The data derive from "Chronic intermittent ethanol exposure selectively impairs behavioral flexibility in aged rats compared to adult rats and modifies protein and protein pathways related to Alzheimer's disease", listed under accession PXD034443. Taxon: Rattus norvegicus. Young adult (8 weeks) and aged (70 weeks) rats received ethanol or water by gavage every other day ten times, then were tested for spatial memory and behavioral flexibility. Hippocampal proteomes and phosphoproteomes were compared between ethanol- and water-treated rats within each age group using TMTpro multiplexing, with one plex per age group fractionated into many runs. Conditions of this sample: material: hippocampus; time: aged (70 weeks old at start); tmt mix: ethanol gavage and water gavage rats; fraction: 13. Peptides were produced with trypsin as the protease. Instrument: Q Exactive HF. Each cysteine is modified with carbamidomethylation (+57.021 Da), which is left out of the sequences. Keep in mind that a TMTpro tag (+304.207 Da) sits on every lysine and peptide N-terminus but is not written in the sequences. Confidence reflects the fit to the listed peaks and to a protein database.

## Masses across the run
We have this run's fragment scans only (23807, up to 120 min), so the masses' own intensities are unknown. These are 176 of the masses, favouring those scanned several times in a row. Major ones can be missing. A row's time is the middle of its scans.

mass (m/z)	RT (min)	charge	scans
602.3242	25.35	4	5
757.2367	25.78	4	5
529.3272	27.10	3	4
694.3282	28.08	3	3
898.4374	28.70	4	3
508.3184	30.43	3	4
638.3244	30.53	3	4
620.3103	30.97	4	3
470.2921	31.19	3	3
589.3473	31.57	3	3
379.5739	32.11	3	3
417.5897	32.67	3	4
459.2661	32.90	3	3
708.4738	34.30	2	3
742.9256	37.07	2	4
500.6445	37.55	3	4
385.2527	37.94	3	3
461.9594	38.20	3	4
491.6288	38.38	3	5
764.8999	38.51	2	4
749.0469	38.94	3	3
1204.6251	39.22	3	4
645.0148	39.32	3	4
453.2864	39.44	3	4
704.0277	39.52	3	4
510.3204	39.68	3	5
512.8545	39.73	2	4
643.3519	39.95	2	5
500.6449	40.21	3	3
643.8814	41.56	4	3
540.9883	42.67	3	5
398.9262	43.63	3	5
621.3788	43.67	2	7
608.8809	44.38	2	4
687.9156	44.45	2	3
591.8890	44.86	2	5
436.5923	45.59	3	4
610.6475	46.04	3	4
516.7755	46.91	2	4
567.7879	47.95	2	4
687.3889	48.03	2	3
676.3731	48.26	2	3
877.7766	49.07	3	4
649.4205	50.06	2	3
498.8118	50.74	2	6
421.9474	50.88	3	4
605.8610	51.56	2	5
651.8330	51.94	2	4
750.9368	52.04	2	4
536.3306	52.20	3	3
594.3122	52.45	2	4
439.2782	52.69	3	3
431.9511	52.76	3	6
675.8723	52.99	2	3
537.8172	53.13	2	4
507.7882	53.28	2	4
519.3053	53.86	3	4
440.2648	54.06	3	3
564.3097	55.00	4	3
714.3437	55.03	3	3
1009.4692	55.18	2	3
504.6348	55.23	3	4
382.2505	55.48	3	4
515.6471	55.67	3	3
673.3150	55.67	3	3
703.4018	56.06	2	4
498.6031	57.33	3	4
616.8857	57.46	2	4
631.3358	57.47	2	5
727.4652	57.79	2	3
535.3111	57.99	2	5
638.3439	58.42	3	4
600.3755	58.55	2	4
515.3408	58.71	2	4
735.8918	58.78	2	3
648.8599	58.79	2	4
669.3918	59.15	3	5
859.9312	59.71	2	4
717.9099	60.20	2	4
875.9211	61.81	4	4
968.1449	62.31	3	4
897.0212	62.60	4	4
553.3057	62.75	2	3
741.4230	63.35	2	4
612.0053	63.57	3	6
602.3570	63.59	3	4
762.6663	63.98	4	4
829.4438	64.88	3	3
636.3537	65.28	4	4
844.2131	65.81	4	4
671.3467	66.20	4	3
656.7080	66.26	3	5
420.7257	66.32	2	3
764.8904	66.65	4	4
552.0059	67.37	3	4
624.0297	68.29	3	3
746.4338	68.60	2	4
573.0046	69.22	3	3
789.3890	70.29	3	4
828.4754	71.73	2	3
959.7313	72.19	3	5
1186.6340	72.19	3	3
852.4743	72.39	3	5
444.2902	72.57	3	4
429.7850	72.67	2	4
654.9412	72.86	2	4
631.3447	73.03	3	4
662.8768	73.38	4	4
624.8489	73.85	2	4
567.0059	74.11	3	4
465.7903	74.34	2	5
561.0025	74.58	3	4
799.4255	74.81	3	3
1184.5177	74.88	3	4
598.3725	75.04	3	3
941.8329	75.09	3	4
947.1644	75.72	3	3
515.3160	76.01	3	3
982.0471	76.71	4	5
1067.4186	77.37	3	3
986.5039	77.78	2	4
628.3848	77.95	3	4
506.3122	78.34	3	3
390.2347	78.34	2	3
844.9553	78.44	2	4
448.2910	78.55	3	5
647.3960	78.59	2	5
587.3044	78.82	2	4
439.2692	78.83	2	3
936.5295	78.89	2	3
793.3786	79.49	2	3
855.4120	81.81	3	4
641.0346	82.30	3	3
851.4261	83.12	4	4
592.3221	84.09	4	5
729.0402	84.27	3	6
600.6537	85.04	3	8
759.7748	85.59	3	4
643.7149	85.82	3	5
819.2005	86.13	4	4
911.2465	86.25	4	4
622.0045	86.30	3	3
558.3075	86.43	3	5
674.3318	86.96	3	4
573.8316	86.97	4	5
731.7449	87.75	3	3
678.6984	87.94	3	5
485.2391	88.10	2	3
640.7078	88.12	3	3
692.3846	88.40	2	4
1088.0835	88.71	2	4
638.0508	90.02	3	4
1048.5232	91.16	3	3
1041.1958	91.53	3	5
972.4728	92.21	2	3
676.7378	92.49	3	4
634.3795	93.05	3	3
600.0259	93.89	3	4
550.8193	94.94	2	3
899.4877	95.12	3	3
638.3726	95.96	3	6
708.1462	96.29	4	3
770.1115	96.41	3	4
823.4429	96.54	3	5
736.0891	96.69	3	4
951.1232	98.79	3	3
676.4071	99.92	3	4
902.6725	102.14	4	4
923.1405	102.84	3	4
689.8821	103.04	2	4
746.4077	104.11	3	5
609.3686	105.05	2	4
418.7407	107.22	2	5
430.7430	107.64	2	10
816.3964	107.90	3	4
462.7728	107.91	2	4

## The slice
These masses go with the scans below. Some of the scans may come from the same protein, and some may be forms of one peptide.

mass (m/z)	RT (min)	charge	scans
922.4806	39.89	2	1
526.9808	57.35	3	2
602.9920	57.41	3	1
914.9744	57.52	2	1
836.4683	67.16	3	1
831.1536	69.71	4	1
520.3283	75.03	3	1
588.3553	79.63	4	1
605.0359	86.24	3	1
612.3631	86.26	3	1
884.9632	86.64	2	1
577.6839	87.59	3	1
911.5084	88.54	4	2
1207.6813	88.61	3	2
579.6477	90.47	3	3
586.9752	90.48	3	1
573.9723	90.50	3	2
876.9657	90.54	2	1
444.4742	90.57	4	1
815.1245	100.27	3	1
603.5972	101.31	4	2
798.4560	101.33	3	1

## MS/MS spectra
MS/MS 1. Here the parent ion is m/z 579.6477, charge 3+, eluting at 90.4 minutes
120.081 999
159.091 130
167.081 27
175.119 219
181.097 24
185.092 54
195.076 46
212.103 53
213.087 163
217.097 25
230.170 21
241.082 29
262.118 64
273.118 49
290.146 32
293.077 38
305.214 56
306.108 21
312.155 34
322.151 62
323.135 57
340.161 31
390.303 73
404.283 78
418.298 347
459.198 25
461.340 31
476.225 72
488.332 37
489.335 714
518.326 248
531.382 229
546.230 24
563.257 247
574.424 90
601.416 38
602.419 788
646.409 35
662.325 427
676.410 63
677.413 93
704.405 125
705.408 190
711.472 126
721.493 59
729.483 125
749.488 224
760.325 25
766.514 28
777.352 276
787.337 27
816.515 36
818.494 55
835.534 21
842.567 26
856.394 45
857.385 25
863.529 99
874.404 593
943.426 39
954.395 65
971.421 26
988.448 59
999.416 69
Fragment annotation:
| m/z | ion |
|---|---|
| 175.119 | y1 +R |
| 290.146 | y2 +D |
| 476.225 | y3 +W |
| 563.257 | y4 +S |
| 662.325 | y5 +V |
| 777.352 | y6 +D |
| 874.404 | y7 +P |
| 988.448 | y8 +N |
| 418.298 | b1 +L |
| 489.335 | b2 +A |
| 602.419 | b3 +L |
| 749.488 | b4 +F |
| 863.529 | b5 +N |
| 273.118 | y2-NH3 |
| 459.198 | y3-NH3 |
| 546.230 | y4-NH3 |
| 760.325 | y6-NH3 |
| 856.394 | y7-H2O |
| 857.385 | y7-NH3 |
| 971.421 | y8-NH3 |
| 390.303 | a1 |
| 461.340 | a2 |
| 574.424 | a3 |
| 721.493 | a4 |
| 835.534 | a5 |
| 185.092 | int PD-CO |
| 212.103 | int NP |
| 213.087 | int PD |
| 262.118 | int FN |
| 312.155 | int PDV |
| 120.081 | imm F |
| 159.091 | imm W |
| 305.214 | whole tag |
Assignment: LALFNPDVSWDR, very high
Protein: Cytochrome c oxidase subunit NDUFA4 (Ndufa4, A6IDY9)

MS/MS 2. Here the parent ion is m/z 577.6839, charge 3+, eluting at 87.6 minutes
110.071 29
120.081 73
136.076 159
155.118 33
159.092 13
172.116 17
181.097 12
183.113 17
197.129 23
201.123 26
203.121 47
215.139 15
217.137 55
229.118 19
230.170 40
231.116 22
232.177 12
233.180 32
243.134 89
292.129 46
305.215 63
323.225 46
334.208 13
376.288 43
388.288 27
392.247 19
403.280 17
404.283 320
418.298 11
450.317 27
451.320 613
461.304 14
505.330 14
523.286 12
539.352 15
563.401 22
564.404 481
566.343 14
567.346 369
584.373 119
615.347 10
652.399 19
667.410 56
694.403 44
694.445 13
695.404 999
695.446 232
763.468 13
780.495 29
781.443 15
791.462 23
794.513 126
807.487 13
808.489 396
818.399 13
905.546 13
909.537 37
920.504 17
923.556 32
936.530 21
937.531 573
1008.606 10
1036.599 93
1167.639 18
Fragment annotation:
| m/z | ion |
|---|---|
| 451.320 | y1 +K |
| 564.404 | y2 +L |
| 695.446 | y3 +M |
| 794.513 | y4 +V |
| 923.556 | y5 +E |
| 404.283 | b1 +V |
| 567.346 | b2 +Y |
| 695.404 | b3 +Q |
| 808.489 | b4 +L |
| 937.531 | b5 +E |
| 1036.599 | b6 +V |
| 1167.639 | b7 +M |
| 905.546 | y5-H2O |
| 791.462 | b4-NH3 |
| 920.504 | b5-NH3 |
| 376.288 | a1 |
| 539.352 | a2 |
| 667.410 | a3 |
| 780.495 | a4 |
| 909.537 | a5 |
| 1008.606 | a6 |
| 201.123 | int EV-CO |
| 203.121 | int VM-CO |
| 215.139 | int LE-CO |
| 229.118 | int EV |
| 231.116 | int VM |
| 243.134 | int LE |
| 292.129 | int YQ |
| 136.076 | imm Y |
| 305.215 | whole tag |
Assignment: VYQLEVMLK, very high
Protein: Signal-induced proliferation-associated 1 like 3 (Sipa1l3, F1LYG2)

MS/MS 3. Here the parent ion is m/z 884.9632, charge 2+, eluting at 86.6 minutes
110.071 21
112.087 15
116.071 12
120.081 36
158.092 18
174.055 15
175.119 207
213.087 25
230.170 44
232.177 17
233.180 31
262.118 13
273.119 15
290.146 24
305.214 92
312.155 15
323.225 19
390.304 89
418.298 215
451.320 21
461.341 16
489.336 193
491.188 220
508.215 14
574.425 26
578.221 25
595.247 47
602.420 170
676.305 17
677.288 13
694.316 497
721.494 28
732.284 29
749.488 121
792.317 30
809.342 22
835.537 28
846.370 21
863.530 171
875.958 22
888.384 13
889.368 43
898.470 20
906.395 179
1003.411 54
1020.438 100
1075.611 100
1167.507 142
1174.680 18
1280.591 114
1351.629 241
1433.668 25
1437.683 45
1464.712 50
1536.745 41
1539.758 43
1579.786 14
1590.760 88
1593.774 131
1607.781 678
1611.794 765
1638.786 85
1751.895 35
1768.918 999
Relative to scan 1, this peptide measures about 31.99 Da heavier. Recurring here: that scan's b1, b2, b3, b4, b5, y1 and y2. Moved by the same mass: that scan's y3 to 508.215, y4 to 595.247, y5 to 694.316, y6 to 809.342, y7 to 906.395.
Fragment annotation:
| m/z | ion |
|---|---|
| 175.119 | y1 +R |
| 290.146 | y2 +D |
| 508.215 | y3 +W[Dioxidation] |
| 595.247 | y4 +S |
| 694.316 | y5 +V |
| 809.342 | y6 +D |
| 906.395 | y7 +P |
| 1020.438 | y8 +N |
| 1167.507 | y9 +F |
| 1280.591 | y10 +L |
| 1351.629 | y11 +A |
| 418.298 | b1 +L |
| 489.336 | b2 +A |
| 602.420 | b3 +L |
| 749.488 | b4 +F |
| 863.530 | b5 +N |
| 1075.611 | b7 +PD |
| 1174.680 | b8 +V |
| 158.092 | y1-NH3 |
| 273.119 | y2-NH3 |
| 491.188 | y3-NH3 |
| 578.221 | y4-NH3 |
| 677.288 | y5-NH3 |
| 792.317 | y6-NH3 |
| 888.384 | y7-H2O |
| 889.368 | y7-NH3 |
| 1003.411 | y8-NH3 |
| 390.304 | a1 |
| 461.341 | a2 |
| 574.425 | a3 |
| 721.494 | a4 |
| 835.537 | a5 |
| 875.958 | precursor-H2O++ |
| 1768.918 | precursor |
| 213.087 | int PD |
| 262.118 | int FN |
| 312.155 | int PDV |
| 732.284 | int PDVSW[Dioxidation]D |
| 112.087 | imm R-NH3 |
| 120.081 | imm F |
| 305.214 | whole tag |
Assignment: LALFNPDVSW[Dioxidation]DR, high
Protein: Cytochrome c oxidase subunit NDUFA4 (Ndufa4, A6IDY9)

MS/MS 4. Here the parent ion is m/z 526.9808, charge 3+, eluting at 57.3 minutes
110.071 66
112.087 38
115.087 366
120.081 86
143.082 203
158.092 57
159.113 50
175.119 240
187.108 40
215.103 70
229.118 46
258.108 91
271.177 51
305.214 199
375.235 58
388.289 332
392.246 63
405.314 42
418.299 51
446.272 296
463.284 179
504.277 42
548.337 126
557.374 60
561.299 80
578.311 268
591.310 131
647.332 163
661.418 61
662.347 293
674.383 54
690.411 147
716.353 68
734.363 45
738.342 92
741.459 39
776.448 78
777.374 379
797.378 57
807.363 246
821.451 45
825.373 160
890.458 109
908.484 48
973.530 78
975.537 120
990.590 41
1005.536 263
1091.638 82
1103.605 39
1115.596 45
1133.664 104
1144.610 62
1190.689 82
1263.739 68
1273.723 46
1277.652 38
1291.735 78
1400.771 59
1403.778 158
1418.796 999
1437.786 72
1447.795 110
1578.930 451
Fragment annotation:
| m/z | ion |
|---|---|
| 175.119 | y1 +R |
| 446.272 | y4 +GTI |
| 561.299 | y5 +D |
| 674.383 | y6 +I |
| 821.451 | y7 +F |
| 908.484 | y8 +S |
| 1005.536 | y9 +P |
| 418.299 | b1 +L |
| 1133.664 | b7 |
| 1190.689 | b8 +G |
| 1291.735 | b9 +T |
| 158.092 | y1-NH3 |
| 271.177 | y2-NH3 |
| 1144.610 | y10-NH3 |
| 557.374 | b2-NH3 |
| 741.459 | b4-NH3 |
| 1273.723 | b9-H2O |
| 1263.739 | a9 |
| 1578.930 | precursor |
| 112.087 | imm R-NH3 |
| 120.081 | imm F |
| 305.214 | whole tag |
Assignment: LRPSFIDGTIR, very high
Protein: Nectin-1 (Nectin1, A6J3U6)

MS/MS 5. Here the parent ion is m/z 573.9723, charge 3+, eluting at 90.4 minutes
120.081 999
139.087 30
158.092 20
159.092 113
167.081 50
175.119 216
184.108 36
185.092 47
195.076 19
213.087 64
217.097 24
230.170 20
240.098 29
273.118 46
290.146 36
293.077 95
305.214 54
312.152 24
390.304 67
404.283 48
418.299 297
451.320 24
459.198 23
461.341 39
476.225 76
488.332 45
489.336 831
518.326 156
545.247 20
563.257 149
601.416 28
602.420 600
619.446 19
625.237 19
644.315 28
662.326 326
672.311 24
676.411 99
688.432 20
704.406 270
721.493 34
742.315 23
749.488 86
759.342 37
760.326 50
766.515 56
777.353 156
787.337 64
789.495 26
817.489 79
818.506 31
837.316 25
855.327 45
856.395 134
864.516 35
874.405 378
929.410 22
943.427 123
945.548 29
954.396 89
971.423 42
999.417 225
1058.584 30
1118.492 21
Compared with scan 1, the neutral mass is about 17.03 Da lighter. The peaks in common include that scan's b4, y1, y2, y3, y4, y5, y6 and y7. Shifted by that mass: that scan's y8 to 971.423.
Fragment annotation:
| m/z | ion |
|---|---|
| 175.119 | y1 +R |
| 290.146 | y2 +D |
| 476.225 | y3 +W |
| 563.257 | y4 +S |
| 662.326 | y5 +V |
| 777.353 | y6 +D |
| 874.405 | y7 +P |
| 971.423 | y8 +N[Ammonia-loss] |
| 1118.492 | y9 +F |
| 418.299 | b1 +L |
| 489.336 | b2 +A |
| 602.420 | b3 +L |
| 749.488 | b4 +F |
| 1058.584 | b7 +N[Ammonia-loss]PD |
| 158.092 | y1-NH3 |
| 273.118 | y2-NH3 |
| 459.198 | y3-NH3 |
| 545.247 | y4-H2O |
| 644.315 | y5-H2O |
| 759.342 | y6-H2O |
| 760.326 | y6-NH3 |
| 856.395 | y7-H2O |
| 954.396 | y8-NH3 |
| 390.304 | a1 |
| 461.341 | a2 |
| 721.493 | a4 |
| 167.081 | int N[Ammonia-loss]P-CO |
| 185.092 | int PD-CO |
| 195.076 | int N[Ammonia-loss]P |
| 213.087 | int PD |
| 120.081 | imm F |
| 159.092 | imm W |
| 305.214 | whole tag |
Assignment: LALFN[Ammonia-loss]PDVSWDR, high
Protein: Cytochrome c oxidase subunit NDUFA4 (Ndufa4, A6IDY9)

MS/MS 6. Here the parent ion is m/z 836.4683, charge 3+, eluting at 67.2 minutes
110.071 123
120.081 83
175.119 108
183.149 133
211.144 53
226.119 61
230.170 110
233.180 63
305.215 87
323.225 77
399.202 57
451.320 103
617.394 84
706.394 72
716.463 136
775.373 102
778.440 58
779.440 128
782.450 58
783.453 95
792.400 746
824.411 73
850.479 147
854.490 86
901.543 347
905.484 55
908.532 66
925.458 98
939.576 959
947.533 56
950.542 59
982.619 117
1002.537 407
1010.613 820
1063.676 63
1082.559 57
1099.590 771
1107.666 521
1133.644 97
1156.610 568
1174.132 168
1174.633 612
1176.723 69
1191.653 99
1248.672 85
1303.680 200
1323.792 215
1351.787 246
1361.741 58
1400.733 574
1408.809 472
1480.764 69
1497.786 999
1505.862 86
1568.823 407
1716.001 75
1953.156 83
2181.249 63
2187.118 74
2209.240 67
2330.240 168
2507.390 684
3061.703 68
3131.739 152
Fragment annotation:
| m/z | ion |
|---|---|
| 175.119 | y1 +R |
| 792.400 | y7 |
| 905.484 | y8 +I |
| 1002.537 | y9 +P |
| 1099.590 | y10 +P |
| 1156.610 | y11 +G |
| 1303.680 | y12 +F |
| 1400.733 | y13 +P |
| 1497.786 | y14 +P |
| 1568.823 | y15 +A |
| 939.576 | b3 +SKD |
| 1010.613 | b4 +A |
| 1107.666 | b5 +P |
| 1351.787 | b7 +PF |
| 1408.809 | b8 +G |
| 1505.862 | b9 +P |
| 1716.001 | b11 +PI |
| 775.373 | y7-NH3 |
| 1082.559 | y10-NH3 |
| 1480.764 | y14-NH3 |
| 982.619 | a4 |
| 1323.792 | a7 |
| 2507.390 | precursor |
| 183.149 | int PI-CO |
| 211.144 | int PI |
| 399.202 | int PPFG |
| 120.081 | imm F |
| 305.215 | whole tag |
Assignment: SKDAPPFGPPIPNGTTFR, very high
Protein: Signal-induced proliferation-associated 1 like 3 (Sipa1l3, F1LYG2)

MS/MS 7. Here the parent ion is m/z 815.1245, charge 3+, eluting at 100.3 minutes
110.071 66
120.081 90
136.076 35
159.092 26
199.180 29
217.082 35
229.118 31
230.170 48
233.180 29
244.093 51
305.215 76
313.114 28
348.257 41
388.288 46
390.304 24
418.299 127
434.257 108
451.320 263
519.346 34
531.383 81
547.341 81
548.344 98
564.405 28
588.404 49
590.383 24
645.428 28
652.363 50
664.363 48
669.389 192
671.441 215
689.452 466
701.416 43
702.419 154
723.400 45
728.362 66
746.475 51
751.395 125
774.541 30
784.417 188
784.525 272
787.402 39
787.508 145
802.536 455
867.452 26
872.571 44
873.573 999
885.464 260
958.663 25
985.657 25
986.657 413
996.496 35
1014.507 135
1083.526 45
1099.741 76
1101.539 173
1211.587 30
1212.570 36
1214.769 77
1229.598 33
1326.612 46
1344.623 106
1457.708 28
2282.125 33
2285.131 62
Fragment annotation:
| m/z | ion |
|---|---|
| 451.320 | y1 +K |
| 669.389 | y2 +W[Dioxidation] |
| 784.417 | y3 +D |
| 885.464 | y4 +T |
| 1014.507 | y5 +E |
| 1101.539 | y6 +S |
| 1229.598 | y7 +Q |
| 1344.623 | y8 +D |
| 1457.708 | y9 +I |
| 418.299 | b1 +I |
| 531.383 | b2 +L |
| 588.404 | b3 +G |
| 689.452 | b4 +T |
| 802.536 | b5 +L |
| 873.573 | b6 +A |
| 986.657 | b7 +L |
| 1099.741 | b8 +I |
| 1214.769 | b9 +D |
| 652.363 | y2-NH3 |
| 867.452 | y4-H2O |
| 996.496 | y5-H2O |
| 1083.526 | y6-H2O |
| 1211.587 | y7-H2O |
| 1212.570 | y7-NH3 |
| 1326.612 | y8-H2O |
| 671.441 | b4-H2O |
| 784.525 | b5-H2O |
| 390.304 | a1 |
| 774.541 | a5 |
| 958.663 | a7 |
| 217.082 | int SE |
| 229.118 | int ID |
| 244.093 | int DQ |
| 159.092 | imm W |
| 305.215 | whole tag |
Assignment: ILGTLALIDQSETDW[Dioxidation]K, high
Protein: inorganic diphosphatase (Ppa2, D4A830)

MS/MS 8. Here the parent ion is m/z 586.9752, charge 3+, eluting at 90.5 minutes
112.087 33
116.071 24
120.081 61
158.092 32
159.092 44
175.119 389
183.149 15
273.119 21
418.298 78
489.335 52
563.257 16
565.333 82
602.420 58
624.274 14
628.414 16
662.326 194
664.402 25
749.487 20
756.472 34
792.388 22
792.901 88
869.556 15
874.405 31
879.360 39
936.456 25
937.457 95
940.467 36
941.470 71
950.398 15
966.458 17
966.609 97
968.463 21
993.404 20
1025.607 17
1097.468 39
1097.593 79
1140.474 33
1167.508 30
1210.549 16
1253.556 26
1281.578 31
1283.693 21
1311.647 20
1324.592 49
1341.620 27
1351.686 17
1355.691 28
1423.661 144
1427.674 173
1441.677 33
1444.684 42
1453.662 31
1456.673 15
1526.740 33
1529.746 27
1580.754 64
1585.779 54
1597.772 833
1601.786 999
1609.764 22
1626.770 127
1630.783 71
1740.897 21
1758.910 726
Against scan 1, the neutral mass is about 21.98 Da heavier. Recurring here: scan 1's b1, b2, b3, b4, y1, y4 and y5.
Fragment annotation:
| m/z | ion |
|---|---|
| 175.119 | y1 +R |
| 563.257 | y4 +SWD |
| 662.326 | y5 +V |
| 1341.620 | y11 |
| 418.298 | b1 +L |
| 489.335 | b2 +A |
| 602.420 | b3 +L |
| 749.487 | b4 +F |
| 1097.593 | b7 +NPD[Cation:Na] |
| 1283.693 | b9 +VS |
| 158.092 | y1-NH3 |
| 273.119 | y2-NH3 |
| 879.360 | y7-NH3 |
| 993.404 | y8-NH3 |
| 1140.474 | y9-NH3 |
| 1253.556 | y10-NH3 |
| 1324.592 | y11-NH3 |
| 1758.910 | precursor |
| 112.087 | imm R-NH3 |
| 120.081 | imm F |
| 159.092 | imm W |
Assignment: LALFNPDVSWDR with a sodium ion in place of a proton (+21.982 Da); the site is not settled, high
Protein: Cytochrome c oxidase subunit NDUFA4 (Ndufa4, A6IDY9)

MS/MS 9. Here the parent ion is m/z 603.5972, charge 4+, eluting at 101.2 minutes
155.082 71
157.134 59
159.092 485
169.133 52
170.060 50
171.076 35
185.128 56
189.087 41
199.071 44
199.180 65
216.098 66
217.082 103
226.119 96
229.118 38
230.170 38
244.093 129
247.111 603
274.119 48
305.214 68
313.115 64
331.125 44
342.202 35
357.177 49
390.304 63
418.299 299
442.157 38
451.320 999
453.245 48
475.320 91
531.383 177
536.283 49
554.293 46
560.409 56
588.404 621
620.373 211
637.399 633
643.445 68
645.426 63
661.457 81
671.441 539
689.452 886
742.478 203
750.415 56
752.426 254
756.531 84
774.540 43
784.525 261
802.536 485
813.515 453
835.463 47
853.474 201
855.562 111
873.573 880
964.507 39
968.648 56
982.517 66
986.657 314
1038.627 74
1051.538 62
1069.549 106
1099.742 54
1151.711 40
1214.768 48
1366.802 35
Compared with scan 7, the neutral mass is about 31.99 Da lighter. The peaks in common include that scan's b3, b4, b5, b6, b7, b8, b9 and y1. Moved by the same mass: that scan's y2 to 637.399, y3 to 752.426, y4 to 853.474, y5 to 982.517, y6 to 1069.549.
Fragment annotation:
| m/z | ion |
|---|---|
| 451.320 | y1 +K |
| 637.399 | y2 +W |
| 752.426 | y3 +D |
| 853.474 | y4 +T |
| 982.517 | y5 +E |
| 1069.549 | y6 +S |
| 418.299 | b1 +I |
| 531.383 | b2 +L |
| 588.404 | b3 +G |
| 689.452 | b4 +T |
| 802.536 | b5 +L |
| 873.573 | b6 +A |
| 986.657 | b7 +L |
| 1099.742 | b8 +I |
| 1214.768 | b9 +D |
| 620.373 | y2-NH3 |
| 835.463 | y4-H2O |
| 964.507 | y5-H2O |
| 1051.538 | y6-H2O |
| 671.441 | b4-H2O |
| 784.525 | b5-H2O |
| 855.562 | b6-H2O |
| 968.648 | b7-H2O |
| 390.304 | a1 |
| 560.409 | a3 |
| 661.457 | a4 |
| 774.540 | a5 |
| 157.134 | int LA-CO |
| 185.128 | int LA |
| 189.087 | int SE-CO |
| 199.071 | int SE-H2O |
| 216.098 | int QS |
| 217.082 | int SE |
| 229.118 | int ID |
| 244.093 | int DQ |
| 313.115 | int DQS-H2O |
| 331.125 | int DQS |
| 342.202 | int LID |
| 357.177 | int IDQ |
| 159.092 | imm W |
| 305.214 | whole tag |
Assignment: ILGTLALIDQSETDWK, very high
Protein: inorganic diphosphatase (Ppa2, D4A830)

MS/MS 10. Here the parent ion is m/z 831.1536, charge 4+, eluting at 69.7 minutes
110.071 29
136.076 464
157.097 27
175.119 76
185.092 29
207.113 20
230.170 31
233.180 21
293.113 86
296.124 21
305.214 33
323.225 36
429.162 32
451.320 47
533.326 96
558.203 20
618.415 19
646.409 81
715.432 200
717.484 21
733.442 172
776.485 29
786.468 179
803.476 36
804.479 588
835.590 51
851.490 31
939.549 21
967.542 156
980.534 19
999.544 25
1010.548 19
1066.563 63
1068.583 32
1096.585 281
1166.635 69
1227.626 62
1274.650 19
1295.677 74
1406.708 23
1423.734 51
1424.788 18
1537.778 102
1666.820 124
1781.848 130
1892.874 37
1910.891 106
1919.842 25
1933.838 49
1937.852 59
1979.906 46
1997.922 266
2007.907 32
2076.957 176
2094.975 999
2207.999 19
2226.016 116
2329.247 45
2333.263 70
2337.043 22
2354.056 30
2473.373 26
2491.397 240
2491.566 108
Fragment annotation:
| m/z | ion |
|---|---|
| 175.119 | y1 +R |
| 851.490 | y4 +EKD |
| 980.534 | y5 +E |
| 1166.635 | y7 +VS |
| 1295.677 | y8 +E |
| 1423.734 | y9 +Q |
| 1537.778 | y10 +N |
| 1666.820 | y11 +E |
| 1781.848 | y12 +D |
| 1910.891 | y13 +E |
| 1997.922 | y14 +S |
| 2094.975 | y15 +P |
| 2226.016 | y16 +M |
| 533.326 | b2 +LD |
| 646.409 | b3 +L |
| 733.442 | b4 +S |
| 804.479 | b5 +A |
| 967.542 | b6 +Y |
| 1096.585 | b7 +E |
| 1227.626 | b8 +M |
| 1406.708 | y9-NH3 |
| 1892.874 | y13-H2O |
| 1979.906 | y14-H2O |
| 2076.957 | y15-H2O |
| 2207.999 | y16-H2O |
| 2337.043 | y17-H2O |
| 715.432 | b4-H2O |
| 786.468 | b5-H2O |
| 618.415 | a3 |
| 776.485 | a5 |
| 939.549 | a6 |
| 1068.583 | a7 |
| 157.097 | int PS-CO |
| 185.092 | int PS |
| 293.113 | int YE |
| 429.162 | int PSED |
| 558.203 | int PSEDE |
| 136.076 | imm Y |
| 305.214 | whole tag |
Assignment: LDLSAYEMPSEDENQEVSEEKDR, very high
Protein: WD repeat-containing protein 81 (Wdr81, D4A929)

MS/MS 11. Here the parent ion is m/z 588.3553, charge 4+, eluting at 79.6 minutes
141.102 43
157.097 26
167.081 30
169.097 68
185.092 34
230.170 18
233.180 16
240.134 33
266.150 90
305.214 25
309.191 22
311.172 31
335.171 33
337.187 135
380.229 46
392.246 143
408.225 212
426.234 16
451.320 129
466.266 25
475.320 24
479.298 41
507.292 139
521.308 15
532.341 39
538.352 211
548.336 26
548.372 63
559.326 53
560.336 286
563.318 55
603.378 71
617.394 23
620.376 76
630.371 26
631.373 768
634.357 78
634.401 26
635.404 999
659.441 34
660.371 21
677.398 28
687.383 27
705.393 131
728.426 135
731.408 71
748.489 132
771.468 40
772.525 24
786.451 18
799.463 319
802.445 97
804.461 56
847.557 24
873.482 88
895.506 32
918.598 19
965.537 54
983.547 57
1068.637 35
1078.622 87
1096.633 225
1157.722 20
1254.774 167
Fragment annotation:
| m/z | ion |
|---|---|
| 451.320 | y1 +K |
| 538.352 | y2 +S |
| 635.404 | y3 +P |
| 748.489 | y4 +L |
| 847.557 | y5 +V |
| 918.598 | y6 +A |
| 1157.722 | y9 +PAA |
| 1254.774 | y10 +P |
| 392.246 | b1 +S |
| 560.336 | b3 +PA |
| 631.373 | b4 +A |
| 728.426 | b5 +P |
| 799.463 | b6 +A |
| 983.547 | b8 +PS |
| 1096.633 | b9 +L |
| 617.394 | y3-H2O |
| 965.537 | b8-H2O |
| 1078.622 | b9-H2O |
| 532.341 | a3 |
| 603.378 | a4 |
| 771.468 | a6 |
| 1068.637 | a9 |
| 141.102 | int PA-CO |
| 157.097 | int PS-CO |
| 167.081 | int PS-H2O |
| 169.097 | int PA |
| 185.092 | int PS |
| 240.134 | int PAA |
| 266.150 | int PAP |
| 311.172 | int AAPA |
| 337.187 | int PAAP |
| 408.225 | int PAAPA |
| 466.266 | int PAPSL |
| 507.292 | int PPAAAV |
| 563.318 | int PAPSLP |
| 305.214 | whole tag |
Assignment: SPAAPAPSLPPAAAVLPSK, very high
Protein: Reticulon-4 (Rtn4, Q9JK11)

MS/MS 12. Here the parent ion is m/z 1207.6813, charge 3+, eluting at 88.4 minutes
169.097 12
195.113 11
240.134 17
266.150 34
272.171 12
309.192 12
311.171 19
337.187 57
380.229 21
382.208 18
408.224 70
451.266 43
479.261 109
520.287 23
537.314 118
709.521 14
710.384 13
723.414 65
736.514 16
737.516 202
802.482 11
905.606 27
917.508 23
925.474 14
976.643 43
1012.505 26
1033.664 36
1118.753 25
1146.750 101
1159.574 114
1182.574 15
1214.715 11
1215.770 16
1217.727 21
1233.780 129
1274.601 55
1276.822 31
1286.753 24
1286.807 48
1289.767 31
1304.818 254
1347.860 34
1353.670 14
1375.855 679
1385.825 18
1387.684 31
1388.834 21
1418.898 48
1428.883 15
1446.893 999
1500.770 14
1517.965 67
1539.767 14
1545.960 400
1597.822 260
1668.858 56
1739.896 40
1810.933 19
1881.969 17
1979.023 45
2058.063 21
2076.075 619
Fragment annotation:
| m/z | ion |
|---|---|
| 272.171 | y2 +PR |
| 537.314 | y5 +PPA |
| 723.414 | y7 +SV |
| 925.474 | y9 +SD |
| 1012.505 | y10 +S |
| 1159.574 | y11 +F |
| 1274.601 | y12 +D |
| 1387.684 | y13 +L |
| 1500.770 | y14 +L |
| 1597.822 | y15 +P |
| 1668.858 | y16 +A |
| 1739.896 | y17 +A |
| 1810.933 | y18 +A |
| 1881.969 | y19 +A |
| 1979.023 | y20 +P |
| 2076.075 | y21 +P |
| 737.516 | b1 +K |
| 905.606 | b3 +PA |
| 976.643 | b4 +A |
| 1033.664 | b5 +G |
| 1146.750 | b6 +L |
| 1233.780 | b7 +S |
| 1304.818 | b8 +A |
| 1375.855 | b9 +A |
| 1446.893 | b10 +A |
| 1545.960 | b11 +V |
| 520.287 | y5-NH3 |
| 2058.063 | y21-H2O |
| 1215.770 | b7-H2O |
| 1286.807 | b8-H2O |
| 1428.883 | b10-H2O |
| 709.521 | a1 |
| 1118.753 | a6 |
| 1276.822 | a8 |
| 1347.860 | a9 |
| 1418.898 | a10 |
| 1517.965 | a11 |
| 169.097 | int PA |
| 195.113 | int PP |
| 240.134 | int PAA |
| 266.150 | int PPA |
| 311.171 | int PAAA |
| 337.187 | int PPAA |
| 382.208 | int PAAAA |
| 408.224 | int PPAAA |
| 479.261 | int PPAAAA |
Assignment: KPAAGLSAAAVPPAAAAPLLDFSSDSVPPAPR, very high
Protein: Reticulon-4 (Rtn4, Q9JK11)

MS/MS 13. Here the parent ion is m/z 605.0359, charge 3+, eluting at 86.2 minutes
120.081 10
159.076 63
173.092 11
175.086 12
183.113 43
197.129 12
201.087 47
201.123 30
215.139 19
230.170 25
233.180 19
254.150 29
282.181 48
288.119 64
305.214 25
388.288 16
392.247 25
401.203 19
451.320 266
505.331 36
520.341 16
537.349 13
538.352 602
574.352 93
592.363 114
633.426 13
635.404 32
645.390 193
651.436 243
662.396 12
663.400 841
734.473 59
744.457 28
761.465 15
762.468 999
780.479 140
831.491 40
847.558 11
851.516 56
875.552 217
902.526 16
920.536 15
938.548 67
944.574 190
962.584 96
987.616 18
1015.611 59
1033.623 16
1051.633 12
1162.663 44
Fragment annotation:
| m/z | ion |
|---|---|
| 451.320 | y1 +K |
| 538.352 | y2 +S |
| 651.436 | y3 +L |
| 780.479 | y4 +E |
| 851.516 | y5 +A |
| 938.548 | y6 +S |
| 1051.633 | y7 +L |
| 392.247 | b1 +S |
| 505.331 | b2 +L |
| 592.363 | b3 +S |
| 663.400 | b4 +A |
| 762.468 | b5 +V |
| 875.552 | b6 +L |
| 962.584 | b7 +S |
| 1033.623 | b8 +A |
| 1162.663 | b9 +E |
| 520.341 | y2-H2O |
| 633.426 | y3-H2O |
| 920.536 | y6-H2O |
| 574.352 | b3-H2O |
| 645.390 | b4-H2O |
| 744.457 | b5-H2O |
| 944.574 | b7-H2O |
| 1015.611 | b8-H2O |
| 635.404 | a4 |
| 734.473 | a5 |
| 847.558 | a6 |
| 159.076 | int SA |
| 173.092 | int AE-CO |
| 183.113 | int LS-H2O |
| 201.087 | int AE |
| 201.123 | int LS |
| 288.119 | int SAE |
| 401.203 | int LSAE |
| 305.214 | whole tag |
Assignment: SLSAVLSAELSK, very high
Protein: Reticulon-4 (Rtn4, Q9JK11)

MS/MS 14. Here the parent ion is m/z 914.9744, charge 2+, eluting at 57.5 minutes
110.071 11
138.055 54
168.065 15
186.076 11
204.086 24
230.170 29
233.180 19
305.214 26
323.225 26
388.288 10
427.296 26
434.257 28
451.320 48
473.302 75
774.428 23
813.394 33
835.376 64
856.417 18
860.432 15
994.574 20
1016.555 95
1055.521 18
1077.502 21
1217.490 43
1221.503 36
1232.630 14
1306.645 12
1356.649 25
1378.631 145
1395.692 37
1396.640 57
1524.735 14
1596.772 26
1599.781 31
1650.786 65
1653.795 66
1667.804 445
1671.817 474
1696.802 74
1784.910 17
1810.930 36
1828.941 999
Fragment annotation:
| m/z | ion |
|---|---|
| 451.320 | y1 +K |
| 774.428 | y4 +VSD[Cation:Na] |
| 1016.555 | y6 +LE |
| 1232.630 | y8 +TD |
| 1395.692 | y9 +Y |
| 434.257 | b1 +E |
| 813.394 | b4 +YTD |
| 1055.521 | b6 +LE |
| 1378.631 | b9 +VSD[Cation:Na] |
| 1828.941 | precursor |
| 305.214 | whole tag |
Assignment: EYTDLEVSDK plus a sodium ion in place of a proton (+21.982 Da), site not determined, low
Protein: Reticulon-4 (Rtn4, Q9JK11), if the peptide is right

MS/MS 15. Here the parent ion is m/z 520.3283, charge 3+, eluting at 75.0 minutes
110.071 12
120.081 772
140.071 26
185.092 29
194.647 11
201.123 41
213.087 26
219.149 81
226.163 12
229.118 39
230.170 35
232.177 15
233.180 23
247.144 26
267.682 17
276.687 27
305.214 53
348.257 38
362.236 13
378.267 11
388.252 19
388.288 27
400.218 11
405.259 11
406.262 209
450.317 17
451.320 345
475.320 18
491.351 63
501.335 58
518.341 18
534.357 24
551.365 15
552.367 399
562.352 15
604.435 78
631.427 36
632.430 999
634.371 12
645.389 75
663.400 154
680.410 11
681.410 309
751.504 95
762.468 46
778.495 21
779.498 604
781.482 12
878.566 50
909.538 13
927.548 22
Fragment annotation:
| m/z | ion |
|---|---|
| 451.320 | y1 +K |
| 226.163 | y1++ |
| 552.367 | y2 +T |
| 276.687 | y2++ |
| 681.410 | y3 +E |
| 927.548 | y5 +FV |
| 406.262 | b1 +T |
| 632.430 | b3 +II |
| 779.498 | b4 +F |
| 878.566 | b5 +V |
| 534.357 | y2-H2O |
| 267.682 | y2-H2O++ |
| 663.400 | y3-H2O |
| 762.468 | y4-H2O |
| 909.538 | y5-H2O |
| 501.335 | b2-H2O |
| 378.267 | a1 |
| 491.351 | a2 |
| 604.435 | a3 |
| 751.504 | a4 |
| 201.123 | int VE-CO |
| 219.149 | int FV-CO |
| 229.118 | int VE |
| 247.144 | int FV |
| 120.081 | imm F |
| 305.214 | whole tag |
Assignment: TIIFVETK, very high
Protein: RNA helicase (Ddx17, A6HSS3)

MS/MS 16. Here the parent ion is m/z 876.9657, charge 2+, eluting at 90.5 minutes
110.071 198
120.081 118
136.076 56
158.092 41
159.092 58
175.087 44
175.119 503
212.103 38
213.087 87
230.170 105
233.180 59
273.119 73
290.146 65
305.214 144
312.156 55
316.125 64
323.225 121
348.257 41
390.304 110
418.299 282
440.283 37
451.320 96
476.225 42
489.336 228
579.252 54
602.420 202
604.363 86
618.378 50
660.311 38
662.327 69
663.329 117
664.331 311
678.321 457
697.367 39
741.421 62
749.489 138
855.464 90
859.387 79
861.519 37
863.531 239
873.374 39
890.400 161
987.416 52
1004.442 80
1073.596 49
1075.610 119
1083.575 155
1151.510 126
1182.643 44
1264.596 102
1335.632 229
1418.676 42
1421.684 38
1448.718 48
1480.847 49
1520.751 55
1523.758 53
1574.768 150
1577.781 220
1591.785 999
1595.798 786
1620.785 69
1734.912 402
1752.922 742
Fragment annotation:
| m/z | ion |
|---|---|
| 175.119 | y1 +R |
| 290.146 | y2 +D |
| 579.252 | y4 +SW[Oxidation] |
| 678.321 | y5 +V |
| 890.400 | y7 +PD |
| 1004.442 | y8 +N |
| 1151.510 | y9 +F |
| 1264.596 | y10 +L |
| 1335.632 | y11 +A |
| 418.299 | b1 +L |
| 489.336 | b2 +A |
| 602.420 | b3 +L |
| 749.489 | b4 +F |
| 863.531 | b5 +N |
| 1075.610 | b7 +PD |
| 158.092 | y1-NH3 |
| 273.119 | y2-NH3 |
| 660.311 | y5-H2O |
| 873.374 | y7-NH3 |
| 987.416 | y8-NH3 |
| 390.304 | a1 |
| 1752.922 | precursor |
| 312.156 | int PDV |
| 120.081 | imm F |
| 159.092 | imm W |
| 305.214 | whole tag |
Assignment: LALFNPDVSW[Oxidation]DR, low
Protein: Cytochrome c oxidase subunit NDUFA4 (Ndufa4, A6IDY9), if the peptide is right

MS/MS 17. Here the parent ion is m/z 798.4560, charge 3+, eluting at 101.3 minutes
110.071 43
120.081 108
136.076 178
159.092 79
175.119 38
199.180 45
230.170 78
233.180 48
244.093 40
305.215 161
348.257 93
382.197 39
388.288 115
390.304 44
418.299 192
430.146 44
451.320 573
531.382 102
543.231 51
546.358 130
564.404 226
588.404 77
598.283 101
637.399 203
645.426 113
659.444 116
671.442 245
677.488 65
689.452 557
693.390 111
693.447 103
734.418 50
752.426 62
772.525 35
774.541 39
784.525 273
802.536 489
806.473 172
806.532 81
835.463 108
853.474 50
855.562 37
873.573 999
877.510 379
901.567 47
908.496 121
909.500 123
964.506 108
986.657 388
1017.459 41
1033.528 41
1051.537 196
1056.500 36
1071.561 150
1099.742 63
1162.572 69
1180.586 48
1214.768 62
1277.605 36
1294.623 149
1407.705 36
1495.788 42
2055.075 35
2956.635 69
Fragment annotation:
| m/z | ion |
|---|---|
| 451.320 | y1 +K |
| 637.399 | y2 +W |
| 752.426 | y3 +D |
| 853.474 | y4 +T |
| 964.506 | y5 +E[Dehydrated] |
| 1051.537 | y6 +S |
| 1294.623 | y8 +DQ |
| 1407.705 | y9 +I |
| 418.299 | b1 +I |
| 531.382 | b2 +L |
| 588.404 | b3 +G |
| 689.452 | b4 +T |
| 802.536 | b5 +L |
| 873.573 | b6 +A |
| 986.657 | b7 +L |
| 1099.742 | b8 +I |
| 1214.768 | b9 +D |
| 734.418 | y3-H2O |
| 835.463 | y4-H2O |
| 1033.528 | y6-H2O |
| 1162.572 | y7-NH3 |
| 1277.605 | y8-NH3 |
| 671.442 | b4-H2O |
| 784.525 | b5-H2O |
| 855.562 | b6-H2O |
| 390.304 | a1 |
| 774.541 | a5 |
| 244.093 | int DQ |
| 159.092 | imm W |
| 305.215 | whole tag |
Assignment: ILGTLALIDQSE[Dehydrated]TDWK, low; else ILGTLALIDQS[Dehydrated]ETDWK, very low; else ILGTLALIDQSET[Dehydrated]DWK, very low
Protein: inorganic diphosphatase (Ppa2, D4A830)

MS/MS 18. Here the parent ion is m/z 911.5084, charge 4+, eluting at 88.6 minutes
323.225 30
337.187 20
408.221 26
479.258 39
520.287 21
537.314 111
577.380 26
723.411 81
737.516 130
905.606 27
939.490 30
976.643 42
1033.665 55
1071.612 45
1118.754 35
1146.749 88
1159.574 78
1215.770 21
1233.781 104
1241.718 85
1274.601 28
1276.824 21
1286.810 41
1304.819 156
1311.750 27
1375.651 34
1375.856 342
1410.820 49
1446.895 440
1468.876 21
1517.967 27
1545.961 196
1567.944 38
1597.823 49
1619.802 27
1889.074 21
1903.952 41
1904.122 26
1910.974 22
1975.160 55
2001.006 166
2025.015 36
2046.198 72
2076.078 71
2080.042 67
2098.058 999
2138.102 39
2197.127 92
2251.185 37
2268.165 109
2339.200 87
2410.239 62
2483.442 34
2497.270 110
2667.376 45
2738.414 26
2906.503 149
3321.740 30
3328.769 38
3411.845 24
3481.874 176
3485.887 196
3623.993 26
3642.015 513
Fragment annotation: nothing assigned
Assignment: none found

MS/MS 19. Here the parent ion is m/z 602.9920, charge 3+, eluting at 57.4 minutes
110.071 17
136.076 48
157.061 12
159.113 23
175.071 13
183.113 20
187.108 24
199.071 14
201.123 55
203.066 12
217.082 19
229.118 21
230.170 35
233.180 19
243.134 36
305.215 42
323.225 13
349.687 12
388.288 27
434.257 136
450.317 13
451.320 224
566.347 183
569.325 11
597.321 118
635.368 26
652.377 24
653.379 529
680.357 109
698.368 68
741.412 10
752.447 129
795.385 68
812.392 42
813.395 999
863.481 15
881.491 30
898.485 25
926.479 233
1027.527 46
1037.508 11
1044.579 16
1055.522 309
Fragment annotation:
| m/z | ion |
|---|---|
| 451.320 | y1 +K |
| 566.347 | y2 +D |
| 653.379 | y3 +S |
| 752.447 | y4 +V |
| 881.491 | y5 +E |
| 434.257 | b1 +E |
| 597.321 | b2 +Y |
| 698.368 | b3 +T |
| 813.395 | b4 +D |
| 926.479 | b5 +L |
| 1055.522 | b6 +E |
| 635.368 | y3-H2O |
| 863.481 | y5-H2O |
| 680.357 | b3-H2O |
| 795.385 | b4-H2O |
| 1037.508 | b6-H2O |
| 569.325 | a2 |
| 898.485 | a5 |
| 1027.527 | a6 |
| 159.113 | int VS-CO |
| 175.071 | int SD-CO |
| 187.108 | int VS |
| 199.071 | int TD-H2O |
| 201.123 | int DL-CO |
| 203.066 | int SD |
| 217.082 | int TD |
| 229.118 | int DL |
| 243.134 | int LE |
| 136.076 | imm Y |
| 305.215 | whole tag |
Assignment: EYTDLEVSDK, very high
Protein: Reticulon-4 (Rtn4, Q9JK11)

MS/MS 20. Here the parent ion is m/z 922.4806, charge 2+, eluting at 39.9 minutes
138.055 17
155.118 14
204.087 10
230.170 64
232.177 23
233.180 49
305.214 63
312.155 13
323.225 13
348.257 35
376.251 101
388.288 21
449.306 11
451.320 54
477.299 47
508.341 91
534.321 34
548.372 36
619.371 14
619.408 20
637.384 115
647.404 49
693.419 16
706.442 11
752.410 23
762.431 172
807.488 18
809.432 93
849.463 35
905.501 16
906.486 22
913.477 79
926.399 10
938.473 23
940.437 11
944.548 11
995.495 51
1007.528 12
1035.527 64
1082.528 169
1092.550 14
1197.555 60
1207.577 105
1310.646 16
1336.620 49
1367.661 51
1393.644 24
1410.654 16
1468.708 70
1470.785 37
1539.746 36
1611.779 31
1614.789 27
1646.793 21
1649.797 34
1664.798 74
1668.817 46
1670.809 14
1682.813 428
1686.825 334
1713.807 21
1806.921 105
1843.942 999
Fragment annotation:
| m/z | ion |
|---|---|
| 451.320 | y1 +K |
| 508.341 | y2 +G |
| 637.384 | y3 +E |
| 752.410 | y4 +D |
| 809.432 | y5 +G |
| 938.473 | y6 +E |
| 995.495 | y7 +G |
| 1082.528 | y8 +S |
| 1197.555 | y9 +D |
| 1310.646 | y10 +L |
| 1367.661 | y11 +G |
| 1468.708 | y12 +T |
| 376.251 | b1 +A |
| 477.299 | b2 +T |
| 534.321 | b3 +G |
| 647.404 | b4 +L |
| 762.431 | b5 +D |
| 849.463 | b6 +S |
| 906.486 | b7 +G |
| 1035.527 | b8 +E |
| 1092.550 | b9 +G |
| 1207.577 | b10 +D |
| 1336.620 | b11 +E |
| 1393.644 | b12 +G |
| 619.371 | y3-H2O |
| 348.257 | a1 |
| 449.306 | a2 |
| 619.408 | a4 |
| 1007.528 | a8 |
| 913.477 | precursor-H2O++ |
| 1843.942 | precursor |
| 305.214 | whole tag |
Assignment: ATGLDSGEGDEGK, very high
Protein: WD repeat-containing protein 81 (Wdr81, D4A929)

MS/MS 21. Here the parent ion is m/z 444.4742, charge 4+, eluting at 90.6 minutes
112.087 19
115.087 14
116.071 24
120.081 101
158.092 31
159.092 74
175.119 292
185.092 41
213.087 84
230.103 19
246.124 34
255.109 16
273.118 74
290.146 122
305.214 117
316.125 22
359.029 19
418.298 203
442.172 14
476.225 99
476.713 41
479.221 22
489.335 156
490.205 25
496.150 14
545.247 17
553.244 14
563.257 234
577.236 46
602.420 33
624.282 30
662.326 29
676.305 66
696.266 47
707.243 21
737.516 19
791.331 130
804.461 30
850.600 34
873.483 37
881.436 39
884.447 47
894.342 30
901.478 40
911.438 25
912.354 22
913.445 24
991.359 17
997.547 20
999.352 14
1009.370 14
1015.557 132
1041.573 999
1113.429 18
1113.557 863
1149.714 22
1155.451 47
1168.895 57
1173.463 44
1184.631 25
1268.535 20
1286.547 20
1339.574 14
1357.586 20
Against scan 1, this peptide measures about 37.95 Da heavier. The peaks in common include that scan's b1, b2, b3, y1, y2, y3, y4 and y5. Moved by the same mass: that scan's y7 to 912.354.
Fragment annotation:
| m/z | ion |
|---|---|
| 175.119 | y1 +R |
| 290.146 | y2 +D |
| 476.225 | y3 +W |
| 563.257 | y4 +S |
| 662.326 | y5 +V |
| 912.354 | y7 +PD[Cation:Ca] |
| 1173.463 | y9 +FN |
| 1286.547 | y10 +L |
| 1357.586 | y11 +A |
| 418.298 | b1 +L |
| 489.335 | b2 +A |
| 602.420 | b3 +L |
| 1113.557 | b7 |
| 158.092 | y1-NH3 |
| 273.118 | y2-NH3 |
| 230.103 | y3-NH3++ |
| 545.247 | y4-H2O |
| 894.342 | y7-H2O |
| 1009.370 | y8-NH3 |
| 1155.451 | y9-H2O |
| 1268.535 | y10-H2O |
| 1339.574 | y11-H2O |
| 112.087 | imm R-NH3 |
| 120.081 | imm F |
| 159.092 | imm W |
| 305.214 | whole tag |
Assignment: LALFNPDVSWDR + a calcium ion in place of two protons (+37.947 Da) (site open), high
Protein: Cytochrome c oxidase subunit NDUFA4 (Ndufa4, A6IDY9)

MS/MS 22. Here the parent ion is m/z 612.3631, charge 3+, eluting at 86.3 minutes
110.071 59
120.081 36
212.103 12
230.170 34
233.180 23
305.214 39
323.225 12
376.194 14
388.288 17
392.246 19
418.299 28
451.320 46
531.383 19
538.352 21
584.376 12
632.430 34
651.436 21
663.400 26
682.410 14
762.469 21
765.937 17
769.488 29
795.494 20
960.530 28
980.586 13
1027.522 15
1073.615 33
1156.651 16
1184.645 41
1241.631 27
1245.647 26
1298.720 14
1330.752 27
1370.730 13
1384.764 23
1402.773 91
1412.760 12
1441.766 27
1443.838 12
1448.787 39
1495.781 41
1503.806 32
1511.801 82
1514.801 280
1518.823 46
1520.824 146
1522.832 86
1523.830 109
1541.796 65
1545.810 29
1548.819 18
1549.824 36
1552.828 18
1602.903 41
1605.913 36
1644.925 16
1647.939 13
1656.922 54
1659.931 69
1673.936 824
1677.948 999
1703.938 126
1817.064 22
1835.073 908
Fragment annotation:
| m/z | ion |
|---|---|
| 451.320 | y1 +K |
| 538.352 | y2 +S |
| 651.436 | y3 +L |
| 960.530 | y6 +SAE[Cation:Na] |
| 1073.615 | y7 +L |
| 1330.752 | y10 +SAV |
| 1443.838 | y11 +L |
| 392.246 | b1 +S |
| 663.400 | b4 +LSA |
| 762.469 | b5 +V |
| 1184.645 | b9 |
| 1384.764 | b11 +LS |
| 1156.651 | a9 |
| 1835.073 | precursor |
| 305.214 | whole tag |
Assignment: SLSAVLSAELSK, carrying a sodium ion in place of a proton (+21.982 Da) at an undetermined site, low
Protein: Reticulon-4 (Rtn4, Q9JK11), if the peptide is right

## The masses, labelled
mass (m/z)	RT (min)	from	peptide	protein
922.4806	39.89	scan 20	ATGLDSGEGDEGK	Wdr81
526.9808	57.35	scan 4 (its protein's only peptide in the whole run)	LRPSFIDGTIR	Nectin1 (rests on one peptide)
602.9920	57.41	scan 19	EYTDLEVSDK	Rtn4
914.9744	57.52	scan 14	EYTDLEVSDK and a sodium ion in place of a proton (+21.982 Da), position not fixed by the fragments (only a guess)	Rtn4, if the peptide is right
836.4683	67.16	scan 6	SKDAPPFGPPIPNGTTFR	Sipa1l3
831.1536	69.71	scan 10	LDLSAYEMPSEDENQEVSEEKDR	Wdr81
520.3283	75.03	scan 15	TIIFVETK	Ddx17
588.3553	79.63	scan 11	SPAAPAPSLPPAAAVLPSK	Rtn4
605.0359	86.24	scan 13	SLSAVLSAELSK	Rtn4
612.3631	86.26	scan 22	SLSAVLSAELSK with a sodium ion in place of a proton (+21.982 Da); the site is not settled (only a guess)	Rtn4, if the peptide is right
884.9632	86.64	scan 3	LALFNPDVSW[Dioxidation]DR	Ndufa4
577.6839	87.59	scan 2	VYQLEVMLK	Sipa1l3
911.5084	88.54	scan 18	unknown	-
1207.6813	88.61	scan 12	KPAAGLSAAAVPPAAAAPLLDFSSDSVPPAPR	Rtn4
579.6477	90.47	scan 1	LALFNPDVSWDR	Ndufa4
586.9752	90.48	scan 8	LALFNPDVSWDR + a sodium ion in place of a proton (+21.982 Da) (site open)	Ndufa4
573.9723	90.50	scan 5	LALFN[Ammonia-loss]PDVSWDR	Ndufa4
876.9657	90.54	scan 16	LALFNPDVSW[Oxidation]DR (only a guess)	Ndufa4, if the peptide is right
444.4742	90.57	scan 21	LALFNPDVSWDR with a calcium ion in place of two protons (+37.947 Da) (unlocalised)	Ndufa4
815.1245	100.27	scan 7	ILGTLALIDQSETDW[Dioxidation]K	Ppa2
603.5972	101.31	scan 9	ILGTLALIDQSETDWK	Ppa2
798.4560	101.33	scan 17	ILGTLALIDQSE[Dehydrated]TDWK (site uncertain)	Ppa2

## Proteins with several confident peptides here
- Scans 2 and 6: 2 peptides of Signal-induced proliferation-associated 1 like 3 (Sipa1l3, F1LYG2). These scans cover residues 764-781 and 1713-1721 of its 1776 residues.
- Scans 10 and 20: 2 peptides of WD repeat-containing protein 81 (Wdr81, D4A929). These scans cover residues 297-319 and 700-712 of its 1933 residues.
- Scans 11, 12, 13 and 19: 4 peptides of Reticulon-4 (Rtn4, Q9JK11). These scans cover residues 60-91, 111-129, 861-870 and 962-973 of its 1163 residues. Scans 14 and 22 may belong here too.